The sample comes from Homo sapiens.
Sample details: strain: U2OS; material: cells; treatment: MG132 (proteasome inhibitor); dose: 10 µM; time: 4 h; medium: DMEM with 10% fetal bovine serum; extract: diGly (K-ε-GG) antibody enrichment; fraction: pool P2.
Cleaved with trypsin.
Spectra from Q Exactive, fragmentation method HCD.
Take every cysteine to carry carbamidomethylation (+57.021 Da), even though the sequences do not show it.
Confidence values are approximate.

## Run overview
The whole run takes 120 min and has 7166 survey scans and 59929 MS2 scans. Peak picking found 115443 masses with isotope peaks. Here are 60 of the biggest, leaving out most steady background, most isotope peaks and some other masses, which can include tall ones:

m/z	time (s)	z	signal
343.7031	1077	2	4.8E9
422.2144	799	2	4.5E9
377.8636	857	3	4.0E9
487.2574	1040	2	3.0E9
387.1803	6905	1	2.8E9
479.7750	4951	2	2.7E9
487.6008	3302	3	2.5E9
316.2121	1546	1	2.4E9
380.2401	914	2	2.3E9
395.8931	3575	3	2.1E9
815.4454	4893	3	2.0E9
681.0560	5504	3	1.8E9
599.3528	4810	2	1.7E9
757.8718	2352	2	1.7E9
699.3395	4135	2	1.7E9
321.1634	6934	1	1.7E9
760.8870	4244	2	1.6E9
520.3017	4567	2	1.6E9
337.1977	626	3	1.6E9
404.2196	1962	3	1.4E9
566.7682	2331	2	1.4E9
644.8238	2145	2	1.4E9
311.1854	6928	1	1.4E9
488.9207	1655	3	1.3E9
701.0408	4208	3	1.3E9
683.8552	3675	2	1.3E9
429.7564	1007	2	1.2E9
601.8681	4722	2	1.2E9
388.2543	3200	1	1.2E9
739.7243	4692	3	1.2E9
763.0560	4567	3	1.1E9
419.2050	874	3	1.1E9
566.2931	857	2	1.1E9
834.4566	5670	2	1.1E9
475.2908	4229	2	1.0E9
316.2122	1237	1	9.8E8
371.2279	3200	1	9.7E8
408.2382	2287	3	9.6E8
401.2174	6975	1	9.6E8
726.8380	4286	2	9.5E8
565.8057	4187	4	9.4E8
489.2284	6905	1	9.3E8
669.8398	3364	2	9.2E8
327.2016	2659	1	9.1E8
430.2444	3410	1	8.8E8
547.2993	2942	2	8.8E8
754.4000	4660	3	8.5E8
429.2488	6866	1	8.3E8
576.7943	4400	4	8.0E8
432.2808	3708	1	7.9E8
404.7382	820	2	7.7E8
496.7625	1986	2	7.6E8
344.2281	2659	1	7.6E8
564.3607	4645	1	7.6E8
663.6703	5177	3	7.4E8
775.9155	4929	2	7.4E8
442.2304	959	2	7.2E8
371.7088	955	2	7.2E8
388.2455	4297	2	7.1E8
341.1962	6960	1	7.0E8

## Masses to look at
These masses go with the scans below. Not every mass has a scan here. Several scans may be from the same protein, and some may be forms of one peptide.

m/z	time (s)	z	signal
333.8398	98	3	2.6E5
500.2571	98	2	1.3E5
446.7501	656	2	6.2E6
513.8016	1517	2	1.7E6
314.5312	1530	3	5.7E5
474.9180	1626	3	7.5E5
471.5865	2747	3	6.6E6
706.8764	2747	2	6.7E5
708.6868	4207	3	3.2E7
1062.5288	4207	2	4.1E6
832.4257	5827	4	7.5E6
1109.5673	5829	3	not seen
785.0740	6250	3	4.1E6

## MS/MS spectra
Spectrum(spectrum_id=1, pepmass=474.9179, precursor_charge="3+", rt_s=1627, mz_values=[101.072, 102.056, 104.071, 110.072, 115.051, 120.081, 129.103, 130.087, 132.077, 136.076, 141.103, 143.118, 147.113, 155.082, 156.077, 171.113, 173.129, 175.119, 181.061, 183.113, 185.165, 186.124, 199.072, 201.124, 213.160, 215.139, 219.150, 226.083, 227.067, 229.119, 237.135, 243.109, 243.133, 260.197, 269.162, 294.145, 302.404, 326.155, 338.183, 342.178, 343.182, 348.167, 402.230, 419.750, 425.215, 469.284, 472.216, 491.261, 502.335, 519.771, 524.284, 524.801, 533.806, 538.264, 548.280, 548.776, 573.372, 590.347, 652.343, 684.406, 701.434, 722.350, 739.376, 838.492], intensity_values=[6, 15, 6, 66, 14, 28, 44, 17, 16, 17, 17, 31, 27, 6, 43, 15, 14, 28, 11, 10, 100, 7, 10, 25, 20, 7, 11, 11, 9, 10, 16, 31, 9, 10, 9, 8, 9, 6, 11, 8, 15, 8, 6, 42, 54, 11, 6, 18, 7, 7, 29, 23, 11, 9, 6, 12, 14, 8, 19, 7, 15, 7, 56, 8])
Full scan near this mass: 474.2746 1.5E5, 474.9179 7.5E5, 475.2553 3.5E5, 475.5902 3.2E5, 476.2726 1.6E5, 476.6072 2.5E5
Fragment ions: 175.119 [y_1], 338.183 [y_2], 425.215 [y_3], 524.284 [y_4], 652.343 [y_5], 739.376 [y_6], 491.261 [y_7^2+], 519.771 [y_8^2+], 548.280 [y_9^2+], 213.160 [b_2], 722.350 [y_6-17], 185.165 [a_2], 472.216 [internal-DGGK(gg)], 101.072 [immonium Q], 136.076 [immonium Y]
Hits:
1) VLDGGK(gg)SQVSYR [very strong]

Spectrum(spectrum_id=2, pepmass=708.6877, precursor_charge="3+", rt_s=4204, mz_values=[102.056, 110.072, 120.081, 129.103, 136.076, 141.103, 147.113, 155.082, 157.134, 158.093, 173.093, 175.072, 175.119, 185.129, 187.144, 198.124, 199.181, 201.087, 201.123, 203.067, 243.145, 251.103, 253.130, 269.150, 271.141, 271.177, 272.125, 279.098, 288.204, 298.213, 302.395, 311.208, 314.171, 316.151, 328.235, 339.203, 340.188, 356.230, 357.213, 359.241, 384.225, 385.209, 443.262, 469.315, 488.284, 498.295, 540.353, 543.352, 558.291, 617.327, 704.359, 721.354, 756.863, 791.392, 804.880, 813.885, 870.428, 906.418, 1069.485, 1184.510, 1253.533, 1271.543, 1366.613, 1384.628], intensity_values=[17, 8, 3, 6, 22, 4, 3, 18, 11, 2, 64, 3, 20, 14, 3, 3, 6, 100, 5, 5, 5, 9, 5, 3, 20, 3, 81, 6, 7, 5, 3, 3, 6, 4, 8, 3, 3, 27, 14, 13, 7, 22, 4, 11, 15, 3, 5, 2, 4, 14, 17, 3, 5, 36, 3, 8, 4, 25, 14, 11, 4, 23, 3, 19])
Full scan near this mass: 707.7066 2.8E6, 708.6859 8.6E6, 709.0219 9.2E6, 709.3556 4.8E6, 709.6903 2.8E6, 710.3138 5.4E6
Fragment ions: 175.119 [y_1], 288.204 [y_2], 359.241 [y_3], 488.284 [y_4], 617.327 [y_5], 704.359 [y_6], 791.392 [y_7], 906.418 [y_8], 1069.485 [y_9], 1184.510 [y_10], 1271.543 [y_11], 1384.628 [y_12], 813.885 [y_13^2+], 870.428 [y_14^2+], 201.087 [b_2], 272.125 [b_3], 385.209 [b_4], 498.295 [b_5], 158.093 [y_1-17], 271.177 [y_2-17], 1253.533 [y_11-18], 1366.613 [y_12-18], 804.880 [y_13-18^2+], 173.093 [a_2], 357.213 [a_4], 157.134 [internal-AL-28], 175.072 [internal-SS], 185.129 [internal-AL], 201.123 [internal-LS], 203.067 [internal-SD], 251.103 [internal-DY-28], 279.098 [internal-DY], 298.213 [internal-ALI], 314.171 [internal-EAL], 316.151 [internal-LSD], 328.235 [internal-IK(gg)-28], 356.230 [internal-IK(gg)], 443.262 [internal-K(gg)LS], 469.315 [internal-LIK(gg)], 540.353 [internal-ALIK(gg)], 558.291 [internal-K(gg)LSD], 102.056 [immonium E], 136.076 [immonium Y]
Hits:
1) AEALIK(gg)LSDYDSSEEAIR [very strong]

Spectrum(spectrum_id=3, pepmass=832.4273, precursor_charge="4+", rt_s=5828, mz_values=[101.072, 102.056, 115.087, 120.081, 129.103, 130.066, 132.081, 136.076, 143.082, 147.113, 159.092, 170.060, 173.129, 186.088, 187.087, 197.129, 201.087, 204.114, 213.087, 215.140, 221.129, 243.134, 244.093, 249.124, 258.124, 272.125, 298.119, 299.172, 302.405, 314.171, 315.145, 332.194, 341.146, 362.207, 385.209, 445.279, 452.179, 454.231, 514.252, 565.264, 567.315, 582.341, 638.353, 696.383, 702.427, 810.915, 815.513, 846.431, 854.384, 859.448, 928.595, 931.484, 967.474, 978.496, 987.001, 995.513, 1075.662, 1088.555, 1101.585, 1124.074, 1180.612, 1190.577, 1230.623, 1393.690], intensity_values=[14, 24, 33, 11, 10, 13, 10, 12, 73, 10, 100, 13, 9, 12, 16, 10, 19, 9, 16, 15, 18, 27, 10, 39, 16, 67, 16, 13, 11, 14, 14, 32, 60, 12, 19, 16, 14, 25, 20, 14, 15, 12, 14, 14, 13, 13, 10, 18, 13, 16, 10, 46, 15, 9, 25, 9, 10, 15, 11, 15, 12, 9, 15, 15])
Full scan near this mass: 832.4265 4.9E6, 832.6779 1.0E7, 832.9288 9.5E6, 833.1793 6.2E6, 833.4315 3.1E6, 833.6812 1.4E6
Fragment ions: 147.113 [y_1], 332.194 [y_3], 445.279 [y_4], 582.341 [y_5], 696.383 [y_6], 859.448 [y_7], 1101.585 [y_8], 1230.623 [y_9], 1393.690 [y_10], 810.915 [y_12^2+], 846.431 [y_13^2+], 931.484 [y_15^2+], 995.513 [y_16^2+], 1088.555 [y_17^2+], 1124.074 [y_18^2+], 1180.612 [y_19^2+], 143.082 [b_2], 272.125 [b_3], 385.209 [b_4], 514.252 [b_5], 854.384 [b_8], 967.474 [b_9], 129.103 [y_1-18], 987.001 [y_16-17^2+], 115.087 [a_2], 186.088 [internal-QG], 201.087 [internal-AE], 213.087 [internal-PD], 215.140 [internal-EL-28], 243.134 [internal-EL], 244.093 [internal-DQ], 258.124 [internal-AW], 299.172 [internal-QGL], 314.171 [internal-AEL], 315.145 [internal-WQ], 341.146 [internal-PDQ], 454.231 [internal-PDQL], 567.315 [internal-PDQLL], 638.353 [internal-PDQLLA], 101.072 [immonium Q], 102.056 [immonium E], 136.076 [immonium Y], 159.092 [immonium W]
Hits:
1) AAELEPDQLLAWQGLANLYEK(gg)YNHINAK [very strong]

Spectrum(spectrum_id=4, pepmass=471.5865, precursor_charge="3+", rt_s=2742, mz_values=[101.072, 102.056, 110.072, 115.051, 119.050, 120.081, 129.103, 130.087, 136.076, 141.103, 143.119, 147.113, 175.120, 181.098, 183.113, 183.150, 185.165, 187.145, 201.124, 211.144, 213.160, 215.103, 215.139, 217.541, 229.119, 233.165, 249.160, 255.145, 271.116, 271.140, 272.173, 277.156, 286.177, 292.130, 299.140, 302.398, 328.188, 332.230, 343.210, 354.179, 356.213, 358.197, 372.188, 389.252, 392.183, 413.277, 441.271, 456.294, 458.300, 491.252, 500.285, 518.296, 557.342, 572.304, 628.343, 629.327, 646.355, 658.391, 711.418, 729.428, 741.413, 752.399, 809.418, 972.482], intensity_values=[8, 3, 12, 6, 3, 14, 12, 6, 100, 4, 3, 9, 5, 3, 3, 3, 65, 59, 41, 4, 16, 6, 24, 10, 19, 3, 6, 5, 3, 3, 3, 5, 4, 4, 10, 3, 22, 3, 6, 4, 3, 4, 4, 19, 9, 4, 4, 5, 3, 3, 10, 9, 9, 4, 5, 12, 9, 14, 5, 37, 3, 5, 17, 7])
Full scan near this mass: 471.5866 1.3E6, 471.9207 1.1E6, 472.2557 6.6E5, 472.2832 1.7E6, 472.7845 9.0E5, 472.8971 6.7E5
Fragment ions: 147.113 [y_1], 389.252 [y_2], 518.296 [y_3], 646.355 [y_4], 809.418 [y_5], 972.482 [y_6], 213.160 [b_2], 328.188 [b_3], 441.271 [b_4], 129.103 [y_1-18], 130.087 [y_1-17], 500.285 [y_3-18], 628.343 [y_4-18], 629.327 [y_4-17], 185.165 [a_2], 413.277 [a_4], 201.124 [internal-DL-28], 215.103 [internal-VD], 229.119 [internal-DL], 249.160 [internal-LY-28], 277.156 [internal-LY], 292.130 [internal-YQ], 354.179 [internal-EK(gg)-18], 372.188 [internal-EK(gg)], 392.183 [internal-DLY], 491.252 [internal-VDLY], 101.072 [immonium Q], 102.056 [immonium E], 136.076 [immonium Y]
Hits:
1) LVDLYYQEK(gg)K [very strong]
Another precursor seems to contribute: TLATTLAPR [z=2] - 175.120 [y_1], 215.139 [b_2], 272.173 [y_2], 286.177 [b_3], 343.210 [y_3], 456.294 [y_4], 557.342 [y_5], 658.391 [y_6], 729.428 [y_7]

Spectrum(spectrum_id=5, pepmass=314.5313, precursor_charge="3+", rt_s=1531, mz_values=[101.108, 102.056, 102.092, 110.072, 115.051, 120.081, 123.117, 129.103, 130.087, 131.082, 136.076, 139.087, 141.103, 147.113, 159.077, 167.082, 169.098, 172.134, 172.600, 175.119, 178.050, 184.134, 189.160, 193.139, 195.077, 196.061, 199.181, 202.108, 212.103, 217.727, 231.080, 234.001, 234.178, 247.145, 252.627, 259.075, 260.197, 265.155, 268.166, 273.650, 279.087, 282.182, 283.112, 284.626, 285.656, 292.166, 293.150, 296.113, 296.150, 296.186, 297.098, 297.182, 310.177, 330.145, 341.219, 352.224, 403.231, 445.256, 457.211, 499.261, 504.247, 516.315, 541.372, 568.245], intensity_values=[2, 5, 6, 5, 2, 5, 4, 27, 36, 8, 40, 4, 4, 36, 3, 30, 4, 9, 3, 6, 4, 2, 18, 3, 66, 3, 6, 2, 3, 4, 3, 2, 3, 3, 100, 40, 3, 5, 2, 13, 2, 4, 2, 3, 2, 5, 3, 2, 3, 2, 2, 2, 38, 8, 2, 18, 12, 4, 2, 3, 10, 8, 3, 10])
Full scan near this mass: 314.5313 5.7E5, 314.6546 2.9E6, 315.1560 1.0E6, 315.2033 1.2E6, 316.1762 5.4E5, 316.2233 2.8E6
Fragment ions: 147.113 [y_1], 260.197 [y_2], 541.372 [y_5], 159.077 [b_2], 129.103 [y_1-18], 130.087 [y_1-17], 131.082 [a_2], 101.108 [immonium K]
Hits:
1) SAK(gg)PALLK [very weak]
2) SEVPRLLK [very weak]
More than one peptide fits the precursor and some of the fragments.

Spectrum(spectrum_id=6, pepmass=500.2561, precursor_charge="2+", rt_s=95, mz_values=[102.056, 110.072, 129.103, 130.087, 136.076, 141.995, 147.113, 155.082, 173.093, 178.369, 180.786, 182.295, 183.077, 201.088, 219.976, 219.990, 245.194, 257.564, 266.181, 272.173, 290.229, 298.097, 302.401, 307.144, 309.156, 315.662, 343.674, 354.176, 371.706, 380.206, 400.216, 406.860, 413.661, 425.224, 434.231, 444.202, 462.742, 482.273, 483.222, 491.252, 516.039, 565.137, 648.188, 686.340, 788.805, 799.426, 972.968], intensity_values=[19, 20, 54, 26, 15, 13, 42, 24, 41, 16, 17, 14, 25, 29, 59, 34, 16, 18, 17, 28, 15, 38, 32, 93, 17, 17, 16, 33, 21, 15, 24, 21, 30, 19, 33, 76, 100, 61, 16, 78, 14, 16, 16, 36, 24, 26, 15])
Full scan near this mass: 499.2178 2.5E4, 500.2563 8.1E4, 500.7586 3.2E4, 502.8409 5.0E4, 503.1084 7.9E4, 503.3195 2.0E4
Fragment ions: 147.113 [y_1], 307.144 [y_2], 444.202 [y_3], 686.340 [y_4], 343.674 [y_4^2+], 799.426 [y_5], 400.216 [y_5^2+], 201.088 [b_2], 129.103 [y_1-18], 130.087 [y_1-17], 183.077 [b_2-18], 102.056 [a_1], 173.093 [a_2], 491.252 [precursor-18^2+], 110.072 [immonium H]
Hits:
1) EALK(gg)HCK [very strong]

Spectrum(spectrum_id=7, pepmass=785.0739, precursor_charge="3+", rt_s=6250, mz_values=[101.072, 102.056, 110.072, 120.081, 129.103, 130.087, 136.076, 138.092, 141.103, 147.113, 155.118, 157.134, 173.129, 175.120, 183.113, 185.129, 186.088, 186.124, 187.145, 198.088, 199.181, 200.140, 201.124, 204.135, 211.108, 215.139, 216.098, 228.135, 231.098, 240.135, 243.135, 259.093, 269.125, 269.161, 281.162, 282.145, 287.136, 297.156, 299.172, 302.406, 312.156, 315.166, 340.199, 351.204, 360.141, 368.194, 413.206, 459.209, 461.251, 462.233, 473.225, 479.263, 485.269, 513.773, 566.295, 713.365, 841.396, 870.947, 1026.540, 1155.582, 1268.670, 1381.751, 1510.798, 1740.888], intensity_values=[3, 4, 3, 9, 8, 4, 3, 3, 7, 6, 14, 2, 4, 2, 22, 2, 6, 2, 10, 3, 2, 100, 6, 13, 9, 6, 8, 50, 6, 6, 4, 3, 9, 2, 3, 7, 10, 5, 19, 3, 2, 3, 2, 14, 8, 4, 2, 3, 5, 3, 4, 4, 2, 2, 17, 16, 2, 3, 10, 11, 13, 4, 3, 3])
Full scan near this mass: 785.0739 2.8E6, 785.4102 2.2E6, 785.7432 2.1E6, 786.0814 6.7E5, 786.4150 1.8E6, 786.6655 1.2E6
Fragment ions: 147.113 [y_1], 204.135 [y_2], 351.204 [y_3], 479.263 [y_4], 240.135 [y_4^2+], 566.295 [y_5], 713.365 [y_6], 1026.540 [y_8], 513.773 [y_8^2+], 1155.582 [y_9], 1268.670 [y_10], 1381.751 [y_11], 1510.798 [y_12], 1740.888 [y_14], 870.947 [y_14^2+], 228.135 [b_2], 299.172 [b_3], 129.103 [y_1-18], 130.087 [y_1-17], 186.124 [y_2-18], 461.251 [y_4-18], 462.233 [y_4-17], 211.108 [b_2-17], 281.162 [b_3-18], 282.145 [b_3-17], 200.140 [a_2], 157.134 [internal-LA-28], 173.129 [internal-TV-28], 183.113 [internal-TV-18], 185.129 [internal-LA], 186.088 [internal-AN], 198.088 [internal-NT-18], 201.124 [internal-TV], 215.139 [internal-EI-28], 216.098 [internal-NT], 231.098 [internal-TE], 243.135 [internal-EI], 259.093 [internal-EE], 269.125 [internal-ANT-18], 287.136 [internal-ANT], 297.156 [internal-NTV-18], 315.166 [internal-NTV], 360.141 [internal-TEE], 459.209 [internal-VTEE], 473.225 [internal-TEEI], 485.269 [internal-LEK(gg)], 101.072 [immonium Q], 102.056 [immonium E], 120.081 [immonium F]
Hits:
1) NLANTVTEEILEK(gg)AFSQFGK [very strong]

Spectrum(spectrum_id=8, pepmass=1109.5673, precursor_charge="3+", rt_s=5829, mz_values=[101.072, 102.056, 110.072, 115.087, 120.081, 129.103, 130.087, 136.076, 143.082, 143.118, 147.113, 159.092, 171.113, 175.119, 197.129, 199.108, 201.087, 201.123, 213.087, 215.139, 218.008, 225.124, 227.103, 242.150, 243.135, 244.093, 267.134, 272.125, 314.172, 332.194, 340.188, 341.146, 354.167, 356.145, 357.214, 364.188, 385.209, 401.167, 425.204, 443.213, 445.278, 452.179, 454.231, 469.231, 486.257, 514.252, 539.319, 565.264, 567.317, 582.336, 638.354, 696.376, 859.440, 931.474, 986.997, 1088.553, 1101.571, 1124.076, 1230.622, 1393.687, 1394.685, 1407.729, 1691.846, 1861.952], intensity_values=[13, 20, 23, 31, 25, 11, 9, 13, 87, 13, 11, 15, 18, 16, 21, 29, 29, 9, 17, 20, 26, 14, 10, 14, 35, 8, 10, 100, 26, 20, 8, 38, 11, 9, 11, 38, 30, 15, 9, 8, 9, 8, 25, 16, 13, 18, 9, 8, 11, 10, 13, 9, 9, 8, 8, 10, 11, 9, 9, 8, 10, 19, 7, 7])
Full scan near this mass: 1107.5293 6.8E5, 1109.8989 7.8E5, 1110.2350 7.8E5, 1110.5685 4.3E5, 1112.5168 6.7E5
Same neutral mass as scan 3, at another charge and at about the same time. Recurring here: that scan's y_6, y_7, y_8, y_9, y_10, y_15^2+, y_17^2+ and y_18^2+.
Fragment ions: 147.113 [y_1], 332.194 [y_3], 445.278 [y_4], 582.336 [y_5], 696.376 [y_6], 859.440 [y_7], 1101.571 [y_8], 1230.622 [y_9], 1393.687 [y_10], 1691.846 [y_13], 1861.952 [y_15], 931.474 [y_15^2+], 1088.553 [y_17^2+], 1124.076 [y_18^2+], 143.082 [b_2], 272.125 [b_3], 385.209 [b_4], 514.252 [b_5], 129.103 [y_1-18], 130.087 [y_1-17], 201.123 [y_2-17], 986.997 [y_16-17^2+], 115.087 [a_2], 357.214 [a_4], 486.257 [a_5], 143.118 [internal-GL-28], 171.113 [internal-GL], 199.108 [internal-EP-28], 201.087 [internal-AE], 213.087 [internal-PD], 215.139 [internal-EL-28], 225.124 [internal-EL-18], 227.103 [internal-EP], 242.150 [internal-QL], 243.135 [internal-EL], 244.093 [internal-DQ], 314.172 [internal-AEL], 340.188 [internal-LEP], 341.146 [internal-PDQ], 443.213 [internal-AELE], 454.231 [internal-PDQL], 469.231 [internal-ELEP], 567.317 [internal-PDQLL], 638.354 [internal-PDQLLA], 101.072 [immonium Q], 102.056 [immonium E], 110.072 [immonium H], 136.076 [immonium Y], 159.092 [immonium W], 1394.685 [y_10 isotope]
Hits:
1) AAELEPDQLLAWQGLANLYEK(gg)YNHINAK [very strong]

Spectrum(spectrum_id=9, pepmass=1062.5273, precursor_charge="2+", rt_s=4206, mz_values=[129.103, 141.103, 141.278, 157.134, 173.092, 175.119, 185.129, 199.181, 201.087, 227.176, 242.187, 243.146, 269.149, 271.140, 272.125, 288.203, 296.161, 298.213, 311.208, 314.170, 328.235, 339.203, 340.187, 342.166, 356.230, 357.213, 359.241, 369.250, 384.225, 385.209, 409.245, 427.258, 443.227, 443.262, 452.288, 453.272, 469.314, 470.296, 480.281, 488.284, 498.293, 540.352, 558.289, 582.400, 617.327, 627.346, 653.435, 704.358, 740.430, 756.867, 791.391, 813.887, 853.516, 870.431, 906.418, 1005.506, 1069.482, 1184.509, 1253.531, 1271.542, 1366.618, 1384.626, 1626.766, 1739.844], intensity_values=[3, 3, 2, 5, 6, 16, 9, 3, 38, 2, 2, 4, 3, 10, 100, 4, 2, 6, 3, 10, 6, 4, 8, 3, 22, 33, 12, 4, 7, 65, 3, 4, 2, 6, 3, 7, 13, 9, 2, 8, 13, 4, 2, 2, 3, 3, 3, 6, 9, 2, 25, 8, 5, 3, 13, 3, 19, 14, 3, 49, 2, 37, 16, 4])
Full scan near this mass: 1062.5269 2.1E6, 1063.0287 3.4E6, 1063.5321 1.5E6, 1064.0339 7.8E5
Same neutral mass as scan 2, in a different charge state and at about the same time. The peaks in common include that scan's y_7, y_8, y_9, y_10, y_11, y_12, y_13^2+ and y_14^2+.
Fragment ions: 175.119 [y_1], 288.203 [y_2], 359.241 [y_3], 488.284 [y_4], 617.327 [y_5], 704.358 [y_6], 791.391 [y_7], 906.418 [y_8], 1069.482 [y_9], 1184.509 [y_10], 1271.542 [y_11], 1384.626 [y_12], 1626.766 [y_13], 813.887 [y_13^2+], 1739.844 [y_14], 870.431 [y_14^2+], 201.087 [b_2], 272.125 [b_3], 385.209 [b_4], 498.293 [b_5], 740.430 [b_6], 853.516 [b_7], 1253.531 [y_11-18], 1366.618 [y_12-18], 480.281 [b_5-18], 173.092 [a_2], 357.213 [a_4], 470.296 [a_5], 157.134 [internal-AL-28], 185.129 [internal-AL], 199.181 [internal-LI-28], 227.176 [internal-LI], 296.161 [internal-EAL-18], 298.213 [internal-ALI], 314.170 [internal-EAL], 328.235 [internal-IK(gg)-28], 356.230 [internal-IK(gg)], 427.258 [internal-EALI], 443.262 [internal-K(gg)LS], 469.314 [internal-LIK(gg)], 540.352 [internal-ALIK(gg)], 558.289 [internal-K(gg)LSD], 582.400 [internal-LIK(gg)L]
Hits:
1) AEALIK(gg)LSDYDSSEEAIR [very strong]

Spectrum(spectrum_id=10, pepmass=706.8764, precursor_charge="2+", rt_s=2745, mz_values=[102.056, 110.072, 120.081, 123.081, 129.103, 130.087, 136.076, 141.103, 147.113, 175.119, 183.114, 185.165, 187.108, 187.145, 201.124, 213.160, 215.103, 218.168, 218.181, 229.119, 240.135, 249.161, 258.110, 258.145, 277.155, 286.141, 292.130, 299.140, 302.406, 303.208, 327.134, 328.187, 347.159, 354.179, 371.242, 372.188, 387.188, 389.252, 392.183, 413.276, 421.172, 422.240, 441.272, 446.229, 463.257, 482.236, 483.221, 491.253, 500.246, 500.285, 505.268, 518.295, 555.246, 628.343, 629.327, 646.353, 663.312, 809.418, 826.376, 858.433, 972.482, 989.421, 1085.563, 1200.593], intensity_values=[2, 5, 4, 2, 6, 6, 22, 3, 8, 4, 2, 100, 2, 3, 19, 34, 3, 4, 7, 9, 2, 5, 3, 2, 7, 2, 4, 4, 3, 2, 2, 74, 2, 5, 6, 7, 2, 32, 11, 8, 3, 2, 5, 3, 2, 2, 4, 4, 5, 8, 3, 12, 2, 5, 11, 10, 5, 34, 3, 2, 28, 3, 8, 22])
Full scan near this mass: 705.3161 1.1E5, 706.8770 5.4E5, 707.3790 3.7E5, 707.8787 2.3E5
Same neutral mass as scan 4, in a different charge state and at about the same time. Shared peaks include that scan's b_3, b_4, y_1, y_2, y_3, y_4, y_5 and y_6.
Fragment ions: 147.113 [y_1], 389.252 [y_2], 518.295 [y_3], 646.353 [y_4], 809.418 [y_5], 972.482 [y_6], 1085.563 [y_7], 1200.593 [y_8], 213.160 [b_2], 328.187 [b_3], 441.272 [b_4], 129.103 [y_1-18], 130.087 [y_1-17], 371.242 [y_2-18], 500.285 [y_3-18], 628.343 [y_4-18], 629.327 [y_4-17], 185.165 [a_2], 413.276 [a_4], 187.108 [internal-VD-28], 201.124 [internal-DL-28], 215.103 [internal-VD], 229.119 [internal-DL], 249.161 [internal-LY-28], 258.110 [internal-QE], 277.155 [internal-LY], 292.130 [internal-YQ], 299.140 [internal-YY-28], 327.134 [internal-YY], 354.179 [internal-EK(gg)-18], 372.188 [internal-EK(gg)], 392.183 [internal-DLY], 421.172 [internal-YQE], 482.236 [internal-QEK(gg)-18], 491.253 [internal-VDLY], 500.246 [internal-QEK(gg)], 555.246 [internal-DLYY], 663.312 [internal-YQEK(gg)], 102.056 [immonium E], 136.076 [immonium Y]
Hits:
1) LVDLYYQEK(gg)K [very strong]

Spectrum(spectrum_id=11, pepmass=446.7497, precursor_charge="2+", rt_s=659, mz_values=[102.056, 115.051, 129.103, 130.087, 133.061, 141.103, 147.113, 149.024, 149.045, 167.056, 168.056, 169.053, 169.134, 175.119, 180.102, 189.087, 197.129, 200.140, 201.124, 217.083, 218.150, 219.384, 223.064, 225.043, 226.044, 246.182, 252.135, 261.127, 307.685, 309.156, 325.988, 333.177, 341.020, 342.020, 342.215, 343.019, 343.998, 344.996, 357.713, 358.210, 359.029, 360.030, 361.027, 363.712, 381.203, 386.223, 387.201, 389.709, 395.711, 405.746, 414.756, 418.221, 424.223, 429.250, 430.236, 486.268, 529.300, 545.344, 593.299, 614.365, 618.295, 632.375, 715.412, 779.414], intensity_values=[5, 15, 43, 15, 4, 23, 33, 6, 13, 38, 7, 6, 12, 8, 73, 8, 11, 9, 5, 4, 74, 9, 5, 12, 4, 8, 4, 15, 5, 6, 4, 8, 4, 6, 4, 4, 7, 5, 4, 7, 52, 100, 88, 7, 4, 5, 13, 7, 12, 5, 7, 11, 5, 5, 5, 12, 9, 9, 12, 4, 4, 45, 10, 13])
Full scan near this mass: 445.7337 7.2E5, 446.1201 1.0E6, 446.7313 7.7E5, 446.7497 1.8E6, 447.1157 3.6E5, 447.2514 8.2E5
Fragment ions: 147.113 [y_1], 246.182 [y_2], 545.344 [y_4], 632.375 [y_5], 779.414 [y_6], 261.127 [b_2], 129.103 [y_1-18], 130.087 [y_1-17], 614.365 [y_5-18], 307.685 [y_5-18^2+], 715.412 [y_6-64], 381.203 [y_6-18^2+], 197.129 [b_2-64]
Hits:
1) LM(ox)SGK(gg)VK [strong]
2) LM(ox)SERIK [very weak]
More than one peptide fits the precursor and some of the fragments.

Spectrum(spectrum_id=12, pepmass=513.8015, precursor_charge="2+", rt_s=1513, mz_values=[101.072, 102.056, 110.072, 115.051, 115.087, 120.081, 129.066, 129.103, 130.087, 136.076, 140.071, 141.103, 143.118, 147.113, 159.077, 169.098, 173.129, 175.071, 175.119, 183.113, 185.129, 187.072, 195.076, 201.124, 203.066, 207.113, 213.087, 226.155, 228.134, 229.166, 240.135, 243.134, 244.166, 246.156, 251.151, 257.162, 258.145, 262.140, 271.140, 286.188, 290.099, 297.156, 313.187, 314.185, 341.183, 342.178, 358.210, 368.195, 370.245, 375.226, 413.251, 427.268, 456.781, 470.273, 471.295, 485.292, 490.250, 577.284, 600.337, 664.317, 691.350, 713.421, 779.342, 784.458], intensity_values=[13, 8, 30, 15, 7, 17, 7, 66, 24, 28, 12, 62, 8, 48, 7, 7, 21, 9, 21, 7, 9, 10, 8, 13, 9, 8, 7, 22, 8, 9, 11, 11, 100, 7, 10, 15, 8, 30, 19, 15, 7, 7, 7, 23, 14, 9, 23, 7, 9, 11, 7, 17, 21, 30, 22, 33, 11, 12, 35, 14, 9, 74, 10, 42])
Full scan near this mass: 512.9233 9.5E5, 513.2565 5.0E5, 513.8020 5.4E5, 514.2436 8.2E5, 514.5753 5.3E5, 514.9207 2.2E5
Fragment ions: 147.113 [y_1], 244.166 [y_2], 358.210 [y_3], 784.458 [y_7], 129.103 [y_1-18], 130.087 [y_1-17], 226.155 [y_2-18], 341.183 [y_3-17]
Hits:
1) K(gg)VLVDNPK [moderate]

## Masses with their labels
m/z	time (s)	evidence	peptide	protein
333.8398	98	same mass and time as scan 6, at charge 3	EALK(gg)HCK	SKIC3
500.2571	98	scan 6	EALK(gg)HCK	SKIC3
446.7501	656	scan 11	LM(ox)SGK(gg)VK	SYNCRIP (or a close relative)
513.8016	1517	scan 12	K(gg)VLVDNPK (uncertain)	ITGB4, if the peptide is right
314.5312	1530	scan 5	SAK(gg)PALLK (only a guess)	ITGB4, if the peptide is right
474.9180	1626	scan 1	VLDGGK(gg)SQVSYR	ITGB4
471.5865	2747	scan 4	LVDLYYQEK(gg)K	SKIC3
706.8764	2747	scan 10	LVDLYYQEK(gg)K	SKIC3
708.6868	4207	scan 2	AEALIK(gg)LSDYDSSEEAIR	SKIC3
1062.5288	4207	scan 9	AEALIK(gg)LSDYDSSEEAIR	SKIC3
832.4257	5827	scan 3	AAELEPDQLLAWQGLANLYEK(gg)YNHINAK	SKIC3
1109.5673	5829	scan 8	AAELEPDQLLAWQGLANLYEK(gg)YNHINAK	SKIC3
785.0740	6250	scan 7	NLANTVTEEILEK(gg)AFSQFGK	SYNCRIP

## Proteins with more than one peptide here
- Scans 2, 3, 4, 6, 8, 9 and 10: 4 peptides of Superkiller complex protein 3 (SKIC3, Q6PGP7). These scans cover residues 24-30, 66-93, 122-131 and 357-374 of its 1564 residues.
- Scans 7 and 11: 2 peptides of Heterogeneous nuclear ribonucleoprotein Q (SYNCRIP, O60506). These scans cover residues 306-312 and 344-363 of its 623 residues. 1 of the peptides could also come from a close relative.